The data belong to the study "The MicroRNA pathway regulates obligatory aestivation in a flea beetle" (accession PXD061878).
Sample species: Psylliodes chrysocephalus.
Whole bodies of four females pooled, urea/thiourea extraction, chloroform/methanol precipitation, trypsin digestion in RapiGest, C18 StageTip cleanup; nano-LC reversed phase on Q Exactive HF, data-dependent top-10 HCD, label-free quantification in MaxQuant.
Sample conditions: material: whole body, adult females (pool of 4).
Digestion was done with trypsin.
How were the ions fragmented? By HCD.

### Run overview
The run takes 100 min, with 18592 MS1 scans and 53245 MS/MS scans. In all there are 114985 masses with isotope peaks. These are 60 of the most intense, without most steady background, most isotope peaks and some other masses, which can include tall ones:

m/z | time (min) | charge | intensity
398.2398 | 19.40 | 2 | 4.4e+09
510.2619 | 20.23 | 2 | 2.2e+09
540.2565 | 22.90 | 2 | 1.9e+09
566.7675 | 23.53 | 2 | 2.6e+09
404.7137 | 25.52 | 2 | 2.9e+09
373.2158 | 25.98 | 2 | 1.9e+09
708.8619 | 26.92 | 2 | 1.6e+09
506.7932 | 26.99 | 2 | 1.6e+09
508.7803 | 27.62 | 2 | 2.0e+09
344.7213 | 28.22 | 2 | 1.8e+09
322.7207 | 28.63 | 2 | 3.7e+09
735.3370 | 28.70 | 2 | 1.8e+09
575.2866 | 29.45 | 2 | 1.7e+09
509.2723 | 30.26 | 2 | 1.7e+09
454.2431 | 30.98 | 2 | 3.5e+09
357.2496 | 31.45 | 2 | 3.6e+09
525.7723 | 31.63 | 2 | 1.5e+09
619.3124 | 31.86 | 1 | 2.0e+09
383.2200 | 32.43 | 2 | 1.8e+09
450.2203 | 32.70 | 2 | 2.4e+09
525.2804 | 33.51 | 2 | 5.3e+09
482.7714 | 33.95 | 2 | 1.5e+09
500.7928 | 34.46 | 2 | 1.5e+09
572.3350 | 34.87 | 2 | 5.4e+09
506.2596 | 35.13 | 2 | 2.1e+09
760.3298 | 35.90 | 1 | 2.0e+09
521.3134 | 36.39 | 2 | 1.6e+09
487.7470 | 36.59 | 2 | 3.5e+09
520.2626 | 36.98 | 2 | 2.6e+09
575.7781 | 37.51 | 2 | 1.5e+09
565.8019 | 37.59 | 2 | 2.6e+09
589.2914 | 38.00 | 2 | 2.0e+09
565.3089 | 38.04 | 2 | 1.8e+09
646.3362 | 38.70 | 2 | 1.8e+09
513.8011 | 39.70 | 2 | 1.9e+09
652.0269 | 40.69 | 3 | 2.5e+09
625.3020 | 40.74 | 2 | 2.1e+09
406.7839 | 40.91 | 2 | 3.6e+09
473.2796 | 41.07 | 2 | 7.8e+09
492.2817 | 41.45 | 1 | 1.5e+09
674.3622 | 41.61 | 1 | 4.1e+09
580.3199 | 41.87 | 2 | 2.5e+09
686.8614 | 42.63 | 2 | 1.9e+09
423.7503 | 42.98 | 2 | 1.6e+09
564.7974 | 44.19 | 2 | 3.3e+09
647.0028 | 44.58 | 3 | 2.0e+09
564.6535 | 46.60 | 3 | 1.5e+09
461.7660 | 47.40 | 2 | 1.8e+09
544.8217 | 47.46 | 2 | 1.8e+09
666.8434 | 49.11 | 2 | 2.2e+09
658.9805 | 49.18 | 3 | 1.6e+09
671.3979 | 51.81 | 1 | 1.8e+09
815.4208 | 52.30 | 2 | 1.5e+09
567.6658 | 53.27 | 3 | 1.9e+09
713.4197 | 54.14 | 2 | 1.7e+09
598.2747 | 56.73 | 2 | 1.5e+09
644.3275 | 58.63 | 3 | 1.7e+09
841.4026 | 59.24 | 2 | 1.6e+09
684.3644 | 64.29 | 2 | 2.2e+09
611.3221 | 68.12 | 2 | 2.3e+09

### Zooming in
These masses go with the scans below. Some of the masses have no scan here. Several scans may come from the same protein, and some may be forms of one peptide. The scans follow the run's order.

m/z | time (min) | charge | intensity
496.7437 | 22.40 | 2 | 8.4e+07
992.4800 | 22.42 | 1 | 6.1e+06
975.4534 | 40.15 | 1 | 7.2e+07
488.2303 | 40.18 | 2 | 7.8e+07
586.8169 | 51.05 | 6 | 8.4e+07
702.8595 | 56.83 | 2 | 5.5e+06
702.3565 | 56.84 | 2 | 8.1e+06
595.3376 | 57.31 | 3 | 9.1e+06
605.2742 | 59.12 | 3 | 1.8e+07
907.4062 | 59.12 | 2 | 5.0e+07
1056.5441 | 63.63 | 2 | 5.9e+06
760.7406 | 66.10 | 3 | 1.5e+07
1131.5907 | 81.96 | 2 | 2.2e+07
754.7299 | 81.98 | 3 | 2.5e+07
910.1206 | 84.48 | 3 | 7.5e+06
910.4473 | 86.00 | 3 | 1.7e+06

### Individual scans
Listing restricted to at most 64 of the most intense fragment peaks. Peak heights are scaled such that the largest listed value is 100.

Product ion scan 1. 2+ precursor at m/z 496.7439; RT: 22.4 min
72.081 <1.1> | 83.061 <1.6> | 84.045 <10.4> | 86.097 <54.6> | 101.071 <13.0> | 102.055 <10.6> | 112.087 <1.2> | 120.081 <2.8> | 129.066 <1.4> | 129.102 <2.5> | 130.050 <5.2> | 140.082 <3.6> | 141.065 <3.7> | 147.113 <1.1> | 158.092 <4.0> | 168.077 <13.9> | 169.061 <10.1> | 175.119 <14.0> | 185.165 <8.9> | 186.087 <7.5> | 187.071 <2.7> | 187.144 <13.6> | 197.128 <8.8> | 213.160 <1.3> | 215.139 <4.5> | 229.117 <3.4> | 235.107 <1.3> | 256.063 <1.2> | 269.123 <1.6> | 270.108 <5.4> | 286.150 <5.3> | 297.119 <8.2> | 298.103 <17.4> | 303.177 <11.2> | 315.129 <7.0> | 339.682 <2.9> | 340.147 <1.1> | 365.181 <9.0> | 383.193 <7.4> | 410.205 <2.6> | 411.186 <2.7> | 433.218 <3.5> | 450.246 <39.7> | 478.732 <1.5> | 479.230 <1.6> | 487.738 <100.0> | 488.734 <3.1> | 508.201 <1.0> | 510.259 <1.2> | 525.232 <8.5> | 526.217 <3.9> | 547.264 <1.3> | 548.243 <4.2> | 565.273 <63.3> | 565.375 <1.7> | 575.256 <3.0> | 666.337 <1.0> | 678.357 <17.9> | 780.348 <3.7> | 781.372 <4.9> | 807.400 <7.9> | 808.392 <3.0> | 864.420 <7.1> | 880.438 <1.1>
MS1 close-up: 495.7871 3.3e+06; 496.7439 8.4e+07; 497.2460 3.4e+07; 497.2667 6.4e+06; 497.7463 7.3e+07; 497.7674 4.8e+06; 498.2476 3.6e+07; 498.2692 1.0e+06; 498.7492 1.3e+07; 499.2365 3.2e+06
What it could be:
  QGEIDFQR (0.99)
From: Alpha-actinin, sarcomeric (PSYICH_LOCUS5733, A0A9P0CRR4)
Annotated peaks:
immonium E-H2O	84.045
immonium L/I	86.097
a1	101.071
immonium E	102.055
immonium R-NH3	112.087
immonium F	120.081
a2	158.092
b2-H2O	168.077
b2-NH3	169.061
y1	175.119
b2	186.087
internal-GE	187.071
internal-ID	229.117
y2-NH3	286.150
b3-H2O	297.119
b3-NH3	298.103
y2	303.177
b3	315.129
y5^2	339.682
b4-H2O	410.205
b4-NH3	411.186
y3-NH3	433.218
y3	450.246
p-H2O^2	487.738
b5-H2O	525.232
b5-NH3	526.217
y4-H2O	547.264
y4-NH3	548.243
y4	565.273
y5	678.357
y6	807.400
y7	864.420

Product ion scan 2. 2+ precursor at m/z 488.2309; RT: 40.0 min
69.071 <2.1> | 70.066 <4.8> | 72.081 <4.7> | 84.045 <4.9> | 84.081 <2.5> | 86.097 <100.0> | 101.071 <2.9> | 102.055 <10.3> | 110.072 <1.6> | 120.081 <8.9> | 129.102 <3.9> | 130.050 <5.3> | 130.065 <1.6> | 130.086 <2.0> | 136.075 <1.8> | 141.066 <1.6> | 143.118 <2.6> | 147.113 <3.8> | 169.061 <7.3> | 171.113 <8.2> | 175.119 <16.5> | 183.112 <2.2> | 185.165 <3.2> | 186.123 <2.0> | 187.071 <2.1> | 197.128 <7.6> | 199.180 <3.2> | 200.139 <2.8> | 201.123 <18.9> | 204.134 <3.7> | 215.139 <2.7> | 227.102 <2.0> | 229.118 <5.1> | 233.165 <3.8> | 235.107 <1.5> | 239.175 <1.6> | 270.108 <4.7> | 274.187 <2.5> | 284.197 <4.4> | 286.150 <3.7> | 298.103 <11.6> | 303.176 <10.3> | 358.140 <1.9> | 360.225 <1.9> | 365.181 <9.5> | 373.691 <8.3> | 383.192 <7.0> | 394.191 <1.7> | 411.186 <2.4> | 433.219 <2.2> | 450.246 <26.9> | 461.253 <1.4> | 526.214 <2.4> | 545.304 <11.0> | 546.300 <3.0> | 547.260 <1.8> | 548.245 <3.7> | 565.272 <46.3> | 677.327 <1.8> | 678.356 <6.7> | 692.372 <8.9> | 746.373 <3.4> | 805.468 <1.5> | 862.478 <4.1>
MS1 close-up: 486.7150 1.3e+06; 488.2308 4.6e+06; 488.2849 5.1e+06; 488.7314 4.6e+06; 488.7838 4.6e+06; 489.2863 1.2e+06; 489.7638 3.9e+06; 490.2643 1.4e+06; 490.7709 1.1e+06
Against scan 1, the neutral mass is about 17.03 Da lighter. Shared peaks include scan 1's y1, y2, y3, y4 and y5. Moved by the same mass: that scan's b2 to 169.061, b3 to 298.103.
What it could be:
  [Gln->pyro-Glu]-QGEIDFQR (0.99)
From: Alpha-actinin, sarcomeric (PSYICH_LOCUS5733, A0A9P0CRR4)
Annotated peaks:
a1	84.045
immonium L/I	86.097
immonium Q	101.071
immonium E	102.055
immonium F	120.081
a2	141.066
b2	169.061
y1	175.119
internal-GE	187.071
internal-ID-CO	201.123
internal-ID	229.118
a3	270.108
y2-NH3	286.150
b3	298.103
y2	303.176
a4	383.192
b4	411.186
y3-NH3	433.219
y3	450.246
b5	526.214
y4-H2O	547.260
y4-NH3	548.245
y4	565.272
y5	678.356

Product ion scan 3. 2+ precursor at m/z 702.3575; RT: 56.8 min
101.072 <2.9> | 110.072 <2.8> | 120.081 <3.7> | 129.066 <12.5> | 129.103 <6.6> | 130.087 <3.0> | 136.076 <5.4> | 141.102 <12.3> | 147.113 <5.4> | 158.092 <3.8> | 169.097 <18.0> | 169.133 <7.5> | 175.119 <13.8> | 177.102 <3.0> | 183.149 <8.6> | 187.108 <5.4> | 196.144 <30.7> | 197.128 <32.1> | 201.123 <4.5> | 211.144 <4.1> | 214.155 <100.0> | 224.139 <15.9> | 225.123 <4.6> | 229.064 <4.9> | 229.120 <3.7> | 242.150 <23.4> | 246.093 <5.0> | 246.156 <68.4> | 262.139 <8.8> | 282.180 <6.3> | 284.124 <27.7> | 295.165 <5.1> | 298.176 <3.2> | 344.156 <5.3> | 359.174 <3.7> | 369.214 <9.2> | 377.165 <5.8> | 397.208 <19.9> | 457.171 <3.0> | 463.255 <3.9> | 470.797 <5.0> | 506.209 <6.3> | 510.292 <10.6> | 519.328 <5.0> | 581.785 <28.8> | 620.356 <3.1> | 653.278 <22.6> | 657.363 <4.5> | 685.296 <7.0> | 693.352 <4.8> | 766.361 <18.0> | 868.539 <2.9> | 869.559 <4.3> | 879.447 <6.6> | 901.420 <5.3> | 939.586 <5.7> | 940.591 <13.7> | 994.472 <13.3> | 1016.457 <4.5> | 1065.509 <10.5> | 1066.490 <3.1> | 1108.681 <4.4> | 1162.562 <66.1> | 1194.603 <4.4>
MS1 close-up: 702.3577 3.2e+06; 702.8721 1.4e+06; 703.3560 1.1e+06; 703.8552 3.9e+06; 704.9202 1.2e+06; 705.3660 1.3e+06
What it could be:
  QIPADIIFEDDK (0.99)
From: HIT domain-containing protein (PSYICH_LOCUS1204, A0A9P0CHC5)
Annotated peaks:
a1	101.072
immonium F	120.081
y1-H2O	129.103
y1-NH3	130.087
internal-PA-CO	141.102
y1	147.113
internal-PA	169.097
internal-IP-CO	183.149
internal-DI-CO	201.123
internal-IP	211.144
a2	214.155
b2-H2O	224.139
b2-NH3	225.123
internal-DI	229.120
b2	242.150
y2	262.139
internal-IPA	282.180
internal-PAD	284.124
y3	377.165
internal-IPAD	397.208
y4	506.209
internal-PADII	510.292
y10^2	581.785
y5	653.278
internal-PADIIF	657.363
p-H2O^2	693.352
y6	766.361
y7	879.447
y8	994.472
y9	1065.509
y10	1162.562

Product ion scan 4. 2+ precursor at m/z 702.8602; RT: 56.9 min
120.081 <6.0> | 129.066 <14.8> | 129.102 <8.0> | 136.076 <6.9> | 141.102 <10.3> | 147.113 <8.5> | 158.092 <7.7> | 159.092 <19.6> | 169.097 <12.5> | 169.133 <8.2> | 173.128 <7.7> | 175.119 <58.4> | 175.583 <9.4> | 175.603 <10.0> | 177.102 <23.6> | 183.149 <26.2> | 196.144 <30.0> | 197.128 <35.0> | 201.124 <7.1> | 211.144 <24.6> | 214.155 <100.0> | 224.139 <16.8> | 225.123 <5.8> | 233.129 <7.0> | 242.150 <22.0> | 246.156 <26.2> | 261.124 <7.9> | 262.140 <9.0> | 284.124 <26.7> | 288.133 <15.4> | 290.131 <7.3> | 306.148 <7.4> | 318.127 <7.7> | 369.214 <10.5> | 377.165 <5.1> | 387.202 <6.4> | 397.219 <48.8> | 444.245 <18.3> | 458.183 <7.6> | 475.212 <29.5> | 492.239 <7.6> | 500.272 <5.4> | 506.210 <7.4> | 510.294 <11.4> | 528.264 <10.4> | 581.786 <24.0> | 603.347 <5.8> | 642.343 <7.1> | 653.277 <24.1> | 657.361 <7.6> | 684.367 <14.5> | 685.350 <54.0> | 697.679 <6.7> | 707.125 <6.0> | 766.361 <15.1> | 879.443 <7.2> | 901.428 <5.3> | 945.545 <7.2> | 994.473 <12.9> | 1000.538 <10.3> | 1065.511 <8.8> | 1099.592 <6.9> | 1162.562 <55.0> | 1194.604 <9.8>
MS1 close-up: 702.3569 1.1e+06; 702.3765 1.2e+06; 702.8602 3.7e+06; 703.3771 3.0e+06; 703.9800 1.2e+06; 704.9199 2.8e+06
What it could be:
  QIPADIIFEDDK via the M+1 peak (0.99)
From: HIT domain-containing protein (PSYICH_LOCUS1204, A0A9P0CHC5)
Annotated peaks:
immonium F	120.081
y1-H2O	129.102
y1	147.113
a2	214.155
b2-H2O	224.139
b2-NH3	225.123
b2	242.150
y2	262.140
internal-PAD	284.124
y3	377.165
y4	506.210
internal-PADII	510.294
y10^2	581.786
y5	653.277
internal-PADIIF	657.361
y6	766.361
y7	879.443
y8	994.473
y9	1065.511
y10	1162.562

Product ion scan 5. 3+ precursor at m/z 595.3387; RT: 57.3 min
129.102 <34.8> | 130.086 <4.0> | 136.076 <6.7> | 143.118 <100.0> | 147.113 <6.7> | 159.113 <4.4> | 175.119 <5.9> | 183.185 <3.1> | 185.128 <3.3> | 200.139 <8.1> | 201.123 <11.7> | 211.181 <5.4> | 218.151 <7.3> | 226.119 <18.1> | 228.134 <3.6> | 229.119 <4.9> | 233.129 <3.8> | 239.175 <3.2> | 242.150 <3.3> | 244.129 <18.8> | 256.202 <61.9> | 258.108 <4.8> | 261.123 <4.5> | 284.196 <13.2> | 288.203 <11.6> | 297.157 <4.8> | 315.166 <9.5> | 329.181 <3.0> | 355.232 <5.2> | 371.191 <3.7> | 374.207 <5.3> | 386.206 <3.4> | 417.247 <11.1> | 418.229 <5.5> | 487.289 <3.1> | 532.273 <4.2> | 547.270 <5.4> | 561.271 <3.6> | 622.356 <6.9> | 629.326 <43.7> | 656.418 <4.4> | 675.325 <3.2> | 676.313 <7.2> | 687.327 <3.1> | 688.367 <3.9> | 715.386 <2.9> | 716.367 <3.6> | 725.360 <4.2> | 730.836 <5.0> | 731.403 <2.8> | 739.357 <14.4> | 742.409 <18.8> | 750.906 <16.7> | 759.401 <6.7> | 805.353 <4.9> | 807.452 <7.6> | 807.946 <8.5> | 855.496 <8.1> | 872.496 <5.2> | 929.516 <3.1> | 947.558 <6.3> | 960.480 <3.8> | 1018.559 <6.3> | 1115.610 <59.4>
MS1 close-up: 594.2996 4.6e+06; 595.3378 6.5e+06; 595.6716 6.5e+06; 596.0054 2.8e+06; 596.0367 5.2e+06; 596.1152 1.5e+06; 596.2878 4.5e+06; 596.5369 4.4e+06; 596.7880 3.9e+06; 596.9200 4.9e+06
What it could be:
  [Carbamidomethyl]-ILAADKPYILPDELR (0.90)
From: Alpha-actinin, sarcomeric (PSYICH_LOCUS5733, A0A9P0CRR4)
Annotated peaks:
immonium Y	136.076
a1	143.118
y1	175.119
internal-LA	185.128
internal-PY-CO	233.129
internal-DK	244.129
a2	256.202
internal-AAD	258.108
internal-PY	261.123
b2	284.196
y2	288.203
y5^2	315.166
b3	355.232
internal-LAAD	371.191
internal-PYI	374.207
internal-AADK	386.206
y3	417.247
internal-PYIL	487.289
y4	532.273
y10^2	622.356
y5	629.326
y12^2	715.386
y6	742.409
y13^2	750.906
y14^2	807.452
y14^2 M+1	807.946
y7	855.496
b8	929.516
y8	1018.559
y9	1115.610

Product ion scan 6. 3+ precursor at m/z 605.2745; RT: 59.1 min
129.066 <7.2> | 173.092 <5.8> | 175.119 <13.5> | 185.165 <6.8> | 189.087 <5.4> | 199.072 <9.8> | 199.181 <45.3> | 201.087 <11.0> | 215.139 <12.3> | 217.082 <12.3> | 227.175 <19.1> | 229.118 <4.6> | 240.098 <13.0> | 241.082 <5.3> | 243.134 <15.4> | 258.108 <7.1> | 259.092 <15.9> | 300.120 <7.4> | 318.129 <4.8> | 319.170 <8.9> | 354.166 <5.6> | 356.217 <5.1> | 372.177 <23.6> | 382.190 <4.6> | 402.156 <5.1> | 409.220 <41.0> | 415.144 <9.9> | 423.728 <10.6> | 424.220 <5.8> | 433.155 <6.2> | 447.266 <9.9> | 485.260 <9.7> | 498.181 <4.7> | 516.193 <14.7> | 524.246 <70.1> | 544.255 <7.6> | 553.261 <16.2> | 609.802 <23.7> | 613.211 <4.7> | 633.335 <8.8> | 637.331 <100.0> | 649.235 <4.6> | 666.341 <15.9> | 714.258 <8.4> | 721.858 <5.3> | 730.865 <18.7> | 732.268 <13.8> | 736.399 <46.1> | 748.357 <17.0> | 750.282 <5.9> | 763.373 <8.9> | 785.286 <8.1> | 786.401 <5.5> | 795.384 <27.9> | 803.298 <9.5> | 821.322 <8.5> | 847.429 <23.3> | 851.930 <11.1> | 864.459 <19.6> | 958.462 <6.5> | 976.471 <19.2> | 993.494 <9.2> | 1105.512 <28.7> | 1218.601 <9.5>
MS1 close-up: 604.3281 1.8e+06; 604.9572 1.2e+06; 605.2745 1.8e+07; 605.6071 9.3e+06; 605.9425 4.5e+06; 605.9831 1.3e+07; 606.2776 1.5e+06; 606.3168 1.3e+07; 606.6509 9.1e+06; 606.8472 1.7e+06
What it could be:
  ESTDTDTAEQVIDSFR (0.99)
From: Alpha-actinin, sarcomeric (PSYICH_LOCUS5733, A0A9P0CRR4)
Annotated peaks:
internal-TA	173.092
y1	175.119
a2	189.087
b2-H2O	199.072
internal-AE	201.087
b2	217.082
internal-ID	229.118
internal-EQ-H2O	240.098
internal-EQ	258.108
b3-H2O	300.120
b3	318.129
y5^2	319.170
y3	409.220
b4-H2O	415.144
y7-H2O^2	423.728
y7-NH3^2	424.220
b4	433.155
b5-H2O	516.193
y4	524.246
y5	637.331
b6	649.235
b7-H2O	732.268
y6	736.399
b7	750.282
b8-H2O	803.298
b8	821.322
y7-NH3	847.429
y7	864.459
y8-NH3	976.471
y8	993.494

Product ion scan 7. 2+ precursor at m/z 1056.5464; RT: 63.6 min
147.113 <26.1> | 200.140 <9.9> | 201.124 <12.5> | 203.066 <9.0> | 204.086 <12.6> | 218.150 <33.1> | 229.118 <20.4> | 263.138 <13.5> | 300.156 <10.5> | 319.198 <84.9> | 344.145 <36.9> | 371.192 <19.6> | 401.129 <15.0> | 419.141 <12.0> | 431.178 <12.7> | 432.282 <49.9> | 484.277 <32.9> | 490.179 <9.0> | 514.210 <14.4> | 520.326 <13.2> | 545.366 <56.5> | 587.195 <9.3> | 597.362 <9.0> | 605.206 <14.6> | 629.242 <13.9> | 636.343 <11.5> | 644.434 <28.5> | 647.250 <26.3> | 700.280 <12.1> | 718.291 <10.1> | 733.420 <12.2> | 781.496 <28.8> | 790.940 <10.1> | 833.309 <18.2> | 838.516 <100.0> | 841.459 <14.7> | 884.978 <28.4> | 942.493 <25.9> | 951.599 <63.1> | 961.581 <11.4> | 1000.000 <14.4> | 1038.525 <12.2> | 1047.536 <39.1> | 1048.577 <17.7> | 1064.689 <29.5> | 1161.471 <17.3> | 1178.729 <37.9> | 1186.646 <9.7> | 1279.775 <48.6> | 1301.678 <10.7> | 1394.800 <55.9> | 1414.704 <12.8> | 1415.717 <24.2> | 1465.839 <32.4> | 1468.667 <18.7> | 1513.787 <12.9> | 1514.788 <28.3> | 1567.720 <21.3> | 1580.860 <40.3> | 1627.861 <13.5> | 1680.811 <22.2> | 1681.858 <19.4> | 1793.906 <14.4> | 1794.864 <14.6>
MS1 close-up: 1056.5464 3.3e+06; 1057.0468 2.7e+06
What it could be:
  LDDSTDADTNLLGHVLLTAK (0.99)
From: HIT domain-containing protein (PSYICH_LOCUS1204, A0A9P0CHC5)
Annotated peaks:
y1	147.113
y2-H2O	200.140
a2	201.124
internal-DS	203.066
y2	218.150
b2	229.118
y3	319.198
b3	344.145
internal-DDST	419.141
b4	431.178
y4	432.282
b5-H2O	514.210
y5	545.366
b6-H2O	629.242
y6	644.434
b6	647.250
b7-H2O	700.280
b7	718.291
y14^2	733.420
y7	781.496
y15^2	790.940
b8	833.309
y8	838.516
y16^2	841.459
y17^2	884.978
y18^2	942.493
y9	951.599
y19^2	1000.000
p-H2O^2	1047.536
y10	1064.689
y11	1178.729
y12	1279.775
y13	1394.800
y14	1465.839
b14	1468.667
b15	1567.720
y15	1580.860
b16	1680.811
b17	1793.906

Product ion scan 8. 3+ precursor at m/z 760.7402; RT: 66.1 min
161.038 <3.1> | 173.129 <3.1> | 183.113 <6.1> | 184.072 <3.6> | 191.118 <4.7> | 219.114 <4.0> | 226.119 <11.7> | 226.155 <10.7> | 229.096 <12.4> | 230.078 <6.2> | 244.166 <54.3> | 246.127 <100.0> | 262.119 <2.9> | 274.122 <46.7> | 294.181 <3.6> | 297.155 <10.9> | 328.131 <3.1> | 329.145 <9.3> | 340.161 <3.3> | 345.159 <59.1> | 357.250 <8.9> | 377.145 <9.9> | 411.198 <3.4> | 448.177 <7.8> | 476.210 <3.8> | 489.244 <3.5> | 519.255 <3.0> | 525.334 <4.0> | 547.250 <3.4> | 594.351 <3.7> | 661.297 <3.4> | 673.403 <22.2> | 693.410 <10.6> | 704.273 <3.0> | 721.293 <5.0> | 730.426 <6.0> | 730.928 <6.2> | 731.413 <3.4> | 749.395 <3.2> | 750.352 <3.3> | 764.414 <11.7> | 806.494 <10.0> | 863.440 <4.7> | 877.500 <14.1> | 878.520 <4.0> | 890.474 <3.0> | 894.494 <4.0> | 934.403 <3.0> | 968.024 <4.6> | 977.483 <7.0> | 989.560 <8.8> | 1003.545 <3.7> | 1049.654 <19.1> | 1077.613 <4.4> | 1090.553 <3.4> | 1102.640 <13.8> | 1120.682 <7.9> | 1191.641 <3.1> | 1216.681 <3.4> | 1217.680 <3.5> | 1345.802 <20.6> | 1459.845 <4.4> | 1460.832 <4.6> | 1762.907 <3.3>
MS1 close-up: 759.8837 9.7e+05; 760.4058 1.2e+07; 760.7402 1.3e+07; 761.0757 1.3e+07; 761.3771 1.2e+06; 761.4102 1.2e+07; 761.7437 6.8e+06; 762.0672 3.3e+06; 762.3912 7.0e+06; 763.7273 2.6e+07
What it could be:
  C[Carbamidomethyl]LAFNDVNPQAPVHFLVIPK via the M+1 peak (0.99)
From: HIT domain-containing protein (PSYICH_LOCUS1204, A0A9P0CHC5)
Annotated peaks:
internal-AF-CO	191.118
internal-AF	219.114
internal-PQ	226.119
y2-H2O	226.155
internal-ND	230.078
y2	244.166
a2	246.127
internal-FN	262.119
b2	274.122
internal-PQA	297.155
internal-NDV	329.145
internal-NPQ	340.161
b3	345.159
y3	357.250
internal-FND	377.145
internal-NPQA	411.198
y9^2	525.334
y12^2	673.403
internal-PVHFLV	693.410
b6-NH3	704.273
b6	721.293
y13^2	730.426
y13^2 M+1	730.928
y16^2	894.494
b8	934.403
y17^2	968.024
y18^2	1003.545
y9	1049.654
y10	1120.682
y12	1345.802
y13	1459.845

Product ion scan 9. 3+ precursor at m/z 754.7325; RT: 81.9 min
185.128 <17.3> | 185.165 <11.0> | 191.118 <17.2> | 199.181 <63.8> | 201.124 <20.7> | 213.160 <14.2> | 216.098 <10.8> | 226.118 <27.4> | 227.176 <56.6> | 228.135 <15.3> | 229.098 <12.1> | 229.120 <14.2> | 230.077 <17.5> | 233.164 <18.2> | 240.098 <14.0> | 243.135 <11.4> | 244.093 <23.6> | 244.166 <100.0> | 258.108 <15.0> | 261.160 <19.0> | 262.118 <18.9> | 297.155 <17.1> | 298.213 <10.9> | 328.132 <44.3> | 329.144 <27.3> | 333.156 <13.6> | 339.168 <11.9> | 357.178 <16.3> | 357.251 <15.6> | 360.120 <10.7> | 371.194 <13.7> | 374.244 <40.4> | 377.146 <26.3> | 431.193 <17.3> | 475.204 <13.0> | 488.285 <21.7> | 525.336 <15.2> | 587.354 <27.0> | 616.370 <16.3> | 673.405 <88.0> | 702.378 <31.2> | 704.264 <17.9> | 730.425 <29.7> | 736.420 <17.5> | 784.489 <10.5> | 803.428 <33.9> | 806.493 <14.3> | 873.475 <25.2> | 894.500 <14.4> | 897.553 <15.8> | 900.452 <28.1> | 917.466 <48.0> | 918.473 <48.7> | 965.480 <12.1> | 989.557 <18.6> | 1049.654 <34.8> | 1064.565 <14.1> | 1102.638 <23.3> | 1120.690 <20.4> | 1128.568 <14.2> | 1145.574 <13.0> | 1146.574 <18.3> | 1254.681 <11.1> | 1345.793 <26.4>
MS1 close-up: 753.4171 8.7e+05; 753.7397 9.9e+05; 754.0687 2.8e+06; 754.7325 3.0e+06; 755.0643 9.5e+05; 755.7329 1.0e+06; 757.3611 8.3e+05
What it could be:
  C[Pyro-carbamidomethyl]LAFNDVNPQAPVHFLVIPK (0.40)
  something else (0.60)
From: HIT domain-containing protein (PSYICH_LOCUS1204, A0A9P0CHC5), if the peptide is right
Annotated peaks:
a2	229.098
y2	244.166
internal-PQA	297.155
b3	328.132
internal-NDV	329.144
internal-AFN	333.156
y3	357.251
internal-FND	377.146
b4	475.204
y9^2	525.336
y11-NH3^2	616.370
y12^2	673.405
b6	704.264
y13^2	730.425
y16^2	894.500
y9	1049.654
y10	1120.690
y12	1345.793

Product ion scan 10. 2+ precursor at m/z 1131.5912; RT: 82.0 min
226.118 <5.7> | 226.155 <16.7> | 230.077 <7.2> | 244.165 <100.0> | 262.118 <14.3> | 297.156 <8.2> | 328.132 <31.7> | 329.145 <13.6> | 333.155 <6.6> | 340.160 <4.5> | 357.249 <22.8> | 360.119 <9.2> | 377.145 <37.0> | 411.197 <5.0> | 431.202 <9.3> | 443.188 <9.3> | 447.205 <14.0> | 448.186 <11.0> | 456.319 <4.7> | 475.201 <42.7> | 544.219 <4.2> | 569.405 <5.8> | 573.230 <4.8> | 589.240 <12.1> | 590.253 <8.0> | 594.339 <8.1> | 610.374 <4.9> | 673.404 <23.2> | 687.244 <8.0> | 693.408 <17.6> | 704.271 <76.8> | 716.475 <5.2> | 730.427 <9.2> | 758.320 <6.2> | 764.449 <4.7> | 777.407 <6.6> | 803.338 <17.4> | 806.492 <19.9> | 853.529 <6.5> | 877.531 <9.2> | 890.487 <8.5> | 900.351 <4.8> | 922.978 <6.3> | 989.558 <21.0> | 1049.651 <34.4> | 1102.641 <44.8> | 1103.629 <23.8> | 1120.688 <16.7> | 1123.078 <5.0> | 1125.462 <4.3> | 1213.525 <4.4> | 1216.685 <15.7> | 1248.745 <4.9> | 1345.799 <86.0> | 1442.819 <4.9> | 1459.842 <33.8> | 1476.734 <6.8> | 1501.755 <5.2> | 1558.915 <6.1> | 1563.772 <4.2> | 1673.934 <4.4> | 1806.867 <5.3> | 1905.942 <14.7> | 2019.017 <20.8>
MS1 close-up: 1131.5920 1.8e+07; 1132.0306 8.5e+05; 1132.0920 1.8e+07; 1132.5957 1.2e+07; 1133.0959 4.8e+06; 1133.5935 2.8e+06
What it could be:
  C[Pyro-carbamidomethyl]LAFNDVNPQAPVHFLVIPK (0.70)
  something else (0.30)
From: HIT domain-containing protein (PSYICH_LOCUS1204, A0A9P0CHC5), if the peptide is right
Annotated peaks:
internal-PQ	226.118
y2-H2O	226.155
internal-ND	230.077
y2	244.165
internal-FN	262.118
internal-PQA	297.156
b3	328.132
internal-NDV	329.145
internal-AFN	333.155
internal-NPQ	340.160
y3	357.249
internal-FND	377.145
internal-NPQA	411.197
internal-NDVN	443.188
a4	447.205
internal-AFND	448.186
y4	456.319
b4	475.201
y5	569.405
b5	589.240
internal-PVHFL	594.339
y12^2	673.404
b6-NH3	687.244
internal-PVHFLV	693.408
b6	704.271
y6	716.475
y13^2	730.427
b7	803.338
y7	853.529
b8-NH3	900.351
y9	1049.651
y10	1120.688
p-NH3^2	1123.078
b10-NH3	1125.462
b11	1213.525
y11	1248.745
y12	1345.799
y13-NH3	1442.819
y13	1459.842
y14	1558.915
y15	1673.934
b16	1806.867
b17	1905.942
b18	2019.017

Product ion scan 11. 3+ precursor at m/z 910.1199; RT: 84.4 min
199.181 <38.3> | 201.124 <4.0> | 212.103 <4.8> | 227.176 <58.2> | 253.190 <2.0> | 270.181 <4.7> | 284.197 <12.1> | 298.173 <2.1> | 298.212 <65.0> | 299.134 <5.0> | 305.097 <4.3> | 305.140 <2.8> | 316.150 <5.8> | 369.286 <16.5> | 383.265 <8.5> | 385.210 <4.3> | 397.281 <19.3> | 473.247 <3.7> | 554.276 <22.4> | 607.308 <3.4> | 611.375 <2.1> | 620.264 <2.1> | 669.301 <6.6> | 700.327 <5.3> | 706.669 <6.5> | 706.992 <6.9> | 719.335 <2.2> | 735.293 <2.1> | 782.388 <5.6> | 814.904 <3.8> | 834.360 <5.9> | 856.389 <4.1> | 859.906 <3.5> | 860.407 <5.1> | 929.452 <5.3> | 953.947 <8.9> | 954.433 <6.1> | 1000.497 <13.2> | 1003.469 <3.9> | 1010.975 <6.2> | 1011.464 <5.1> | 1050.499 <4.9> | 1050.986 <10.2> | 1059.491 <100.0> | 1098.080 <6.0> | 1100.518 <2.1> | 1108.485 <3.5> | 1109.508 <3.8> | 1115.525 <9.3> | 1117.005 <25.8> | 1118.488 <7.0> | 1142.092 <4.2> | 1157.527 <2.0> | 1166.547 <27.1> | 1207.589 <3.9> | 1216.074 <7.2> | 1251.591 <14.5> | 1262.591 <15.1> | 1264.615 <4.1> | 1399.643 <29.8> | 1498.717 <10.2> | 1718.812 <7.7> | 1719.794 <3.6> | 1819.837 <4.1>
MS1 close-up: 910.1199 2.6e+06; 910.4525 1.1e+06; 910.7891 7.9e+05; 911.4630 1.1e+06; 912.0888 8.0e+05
What it could be:
  ILAVVDPNSTGYVHFDAFLDFMTR (0.99)
From: Alpha-actinin, sarcomeric (PSYICH_LOCUS5733, A0A9P0CRR4)
Annotated peaks:
a2	199.181
internal-PN	212.103
b2	227.176
internal-AVV	270.181
internal-LAV	284.197
b3	298.212
internal-PNS	299.134
a4	369.286
internal-LAVV	383.265
internal-AVVD	385.210
b4	397.281
y4	554.276
b6	611.375
internal-PNSTGY	620.264
y5	669.301
y11^2	700.327
y6	782.388
y14^2	859.906
y14^2 M+1	860.407
y7	929.452
y16^2	953.947
y8	1000.497
y17^2	1010.975
y18-H2O^2	1050.499
y18-NH3^2	1050.986
y18^2	1059.491
y19-NH3^2	1108.485
y9	1115.525
y19^2	1117.005
y20-H2O^2	1157.527
y20^2	1166.547
y21^2	1216.074
y22^2	1251.591
y10	1262.591
y11	1399.643
y12	1498.717
y14	1718.812
y15	1819.837

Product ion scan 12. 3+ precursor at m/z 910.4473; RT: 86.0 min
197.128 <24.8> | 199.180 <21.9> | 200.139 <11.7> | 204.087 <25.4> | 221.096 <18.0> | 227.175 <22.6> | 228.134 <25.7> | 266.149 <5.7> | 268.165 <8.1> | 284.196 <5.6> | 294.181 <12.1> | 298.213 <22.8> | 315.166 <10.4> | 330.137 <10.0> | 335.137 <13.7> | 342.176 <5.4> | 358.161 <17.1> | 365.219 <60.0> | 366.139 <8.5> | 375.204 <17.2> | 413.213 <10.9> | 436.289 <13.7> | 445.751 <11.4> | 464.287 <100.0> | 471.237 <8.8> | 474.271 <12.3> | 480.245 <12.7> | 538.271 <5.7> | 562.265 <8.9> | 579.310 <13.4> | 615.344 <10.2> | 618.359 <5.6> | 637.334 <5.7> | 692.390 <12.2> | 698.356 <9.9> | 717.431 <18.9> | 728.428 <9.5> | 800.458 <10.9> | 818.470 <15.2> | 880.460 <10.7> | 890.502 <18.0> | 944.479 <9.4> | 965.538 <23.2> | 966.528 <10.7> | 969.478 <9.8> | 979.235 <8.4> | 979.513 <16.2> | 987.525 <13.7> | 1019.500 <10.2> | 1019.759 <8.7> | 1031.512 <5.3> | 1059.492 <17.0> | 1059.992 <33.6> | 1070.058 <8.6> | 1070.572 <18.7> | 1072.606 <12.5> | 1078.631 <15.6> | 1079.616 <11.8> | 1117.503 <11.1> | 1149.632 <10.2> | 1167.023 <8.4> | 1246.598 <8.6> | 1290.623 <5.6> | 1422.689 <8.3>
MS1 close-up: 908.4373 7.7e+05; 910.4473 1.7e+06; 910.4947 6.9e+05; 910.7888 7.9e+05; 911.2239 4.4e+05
What it could be:
  ILAVVDPN[Deamidated]STGYVHFDAFLDFMTR (0.40)
  something else (0.60)
From: Alpha-actinin, sarcomeric (PSYICH_LOCUS5733, A0A9P0CRR4), if the peptide is right
Annotated peaks:
a2	199.180
b2	227.175
b3	298.213
y18^2	1059.992
y19^2	1117.503
y20^2	1167.023

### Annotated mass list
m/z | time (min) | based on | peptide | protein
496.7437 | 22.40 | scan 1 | QGEIDFQR | Alpha-actinin, sarcomeric (A0A9P0CRR4)
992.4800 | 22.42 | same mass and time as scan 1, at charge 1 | QGEIDFQR | Alpha-actinin, sarcomeric (A0A9P0CRR4)
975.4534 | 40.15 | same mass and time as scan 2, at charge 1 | [Gln->pyro-Glu]-QGEIDFQR | Alpha-actinin, sarcomeric (A0A9P0CRR4)
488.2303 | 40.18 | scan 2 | [Gln->pyro-Glu]-QGEIDFQR | Alpha-actinin, sarcomeric (A0A9P0CRR4)
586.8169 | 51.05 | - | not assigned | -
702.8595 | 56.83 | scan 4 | QIPADIIFEDDK via the M+1 peak | HIT domain-containing protein (A0A9P0CHC5)
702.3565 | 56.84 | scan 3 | QIPADIIFEDDK | HIT domain-containing protein (A0A9P0CHC5)
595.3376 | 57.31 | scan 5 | [Carbamidomethyl]-ILAADKPYILPDELR | Alpha-actinin, sarcomeric (A0A9P0CRR4)
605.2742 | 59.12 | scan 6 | ESTDTDTAEQVIDSFR | Alpha-actinin, sarcomeric (A0A9P0CRR4)
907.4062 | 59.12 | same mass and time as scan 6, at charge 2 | ESTDTDTAEQVIDSFR | Alpha-actinin, sarcomeric (A0A9P0CRR4)
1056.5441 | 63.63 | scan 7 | LDDSTDADTNLLGHVLLTAK | HIT domain-containing protein (A0A9P0CHC5)
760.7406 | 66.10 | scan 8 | C[Carbamidomethyl]LAFNDVNPQAPVHFLVIPK via the M+1 peak | HIT domain-containing protein (A0A9P0CHC5)
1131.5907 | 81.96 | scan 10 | C[Pyro-carbamidomethyl]LAFNDVNPQAPVHFLVIPK (uncertain) | HIT domain-containing protein (A0A9P0CHC5), if the peptide is right
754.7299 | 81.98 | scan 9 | C[Pyro-carbamidomethyl]LAFNDVNPQAPVHFLVIPK (only a guess) | HIT domain-containing protein (A0A9P0CHC5), if the peptide is right
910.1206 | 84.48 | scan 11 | ILAVVDPNSTGYVHFDAFLDFMTR | Alpha-actinin, sarcomeric (A0A9P0CRR4)
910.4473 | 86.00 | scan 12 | ILAVVDPN[Deamidated]STGYVHFDAFLDFMTR (only a guess) | Alpha-actinin, sarcomeric (A0A9P0CRR4), if the peptide is right

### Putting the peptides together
- Scans 1, 2, 5, 6 and 11: 4 peptides of Alpha-actinin, sarcomeric (PSYICH_LOCUS5733, A0A9P0CRR4). These scans cover residues 834-896 of its 939 residues. Scan 12 may belong here too.
- Scans 3, 4, 7 and 8: 3 peptides of HIT domain-containing protein (PSYICH_LOCUS1204, A0A9P0CHC5). These scans cover residues 61-92 and 98-117 of its 160 residues. Scans 9 and 10 may belong here too.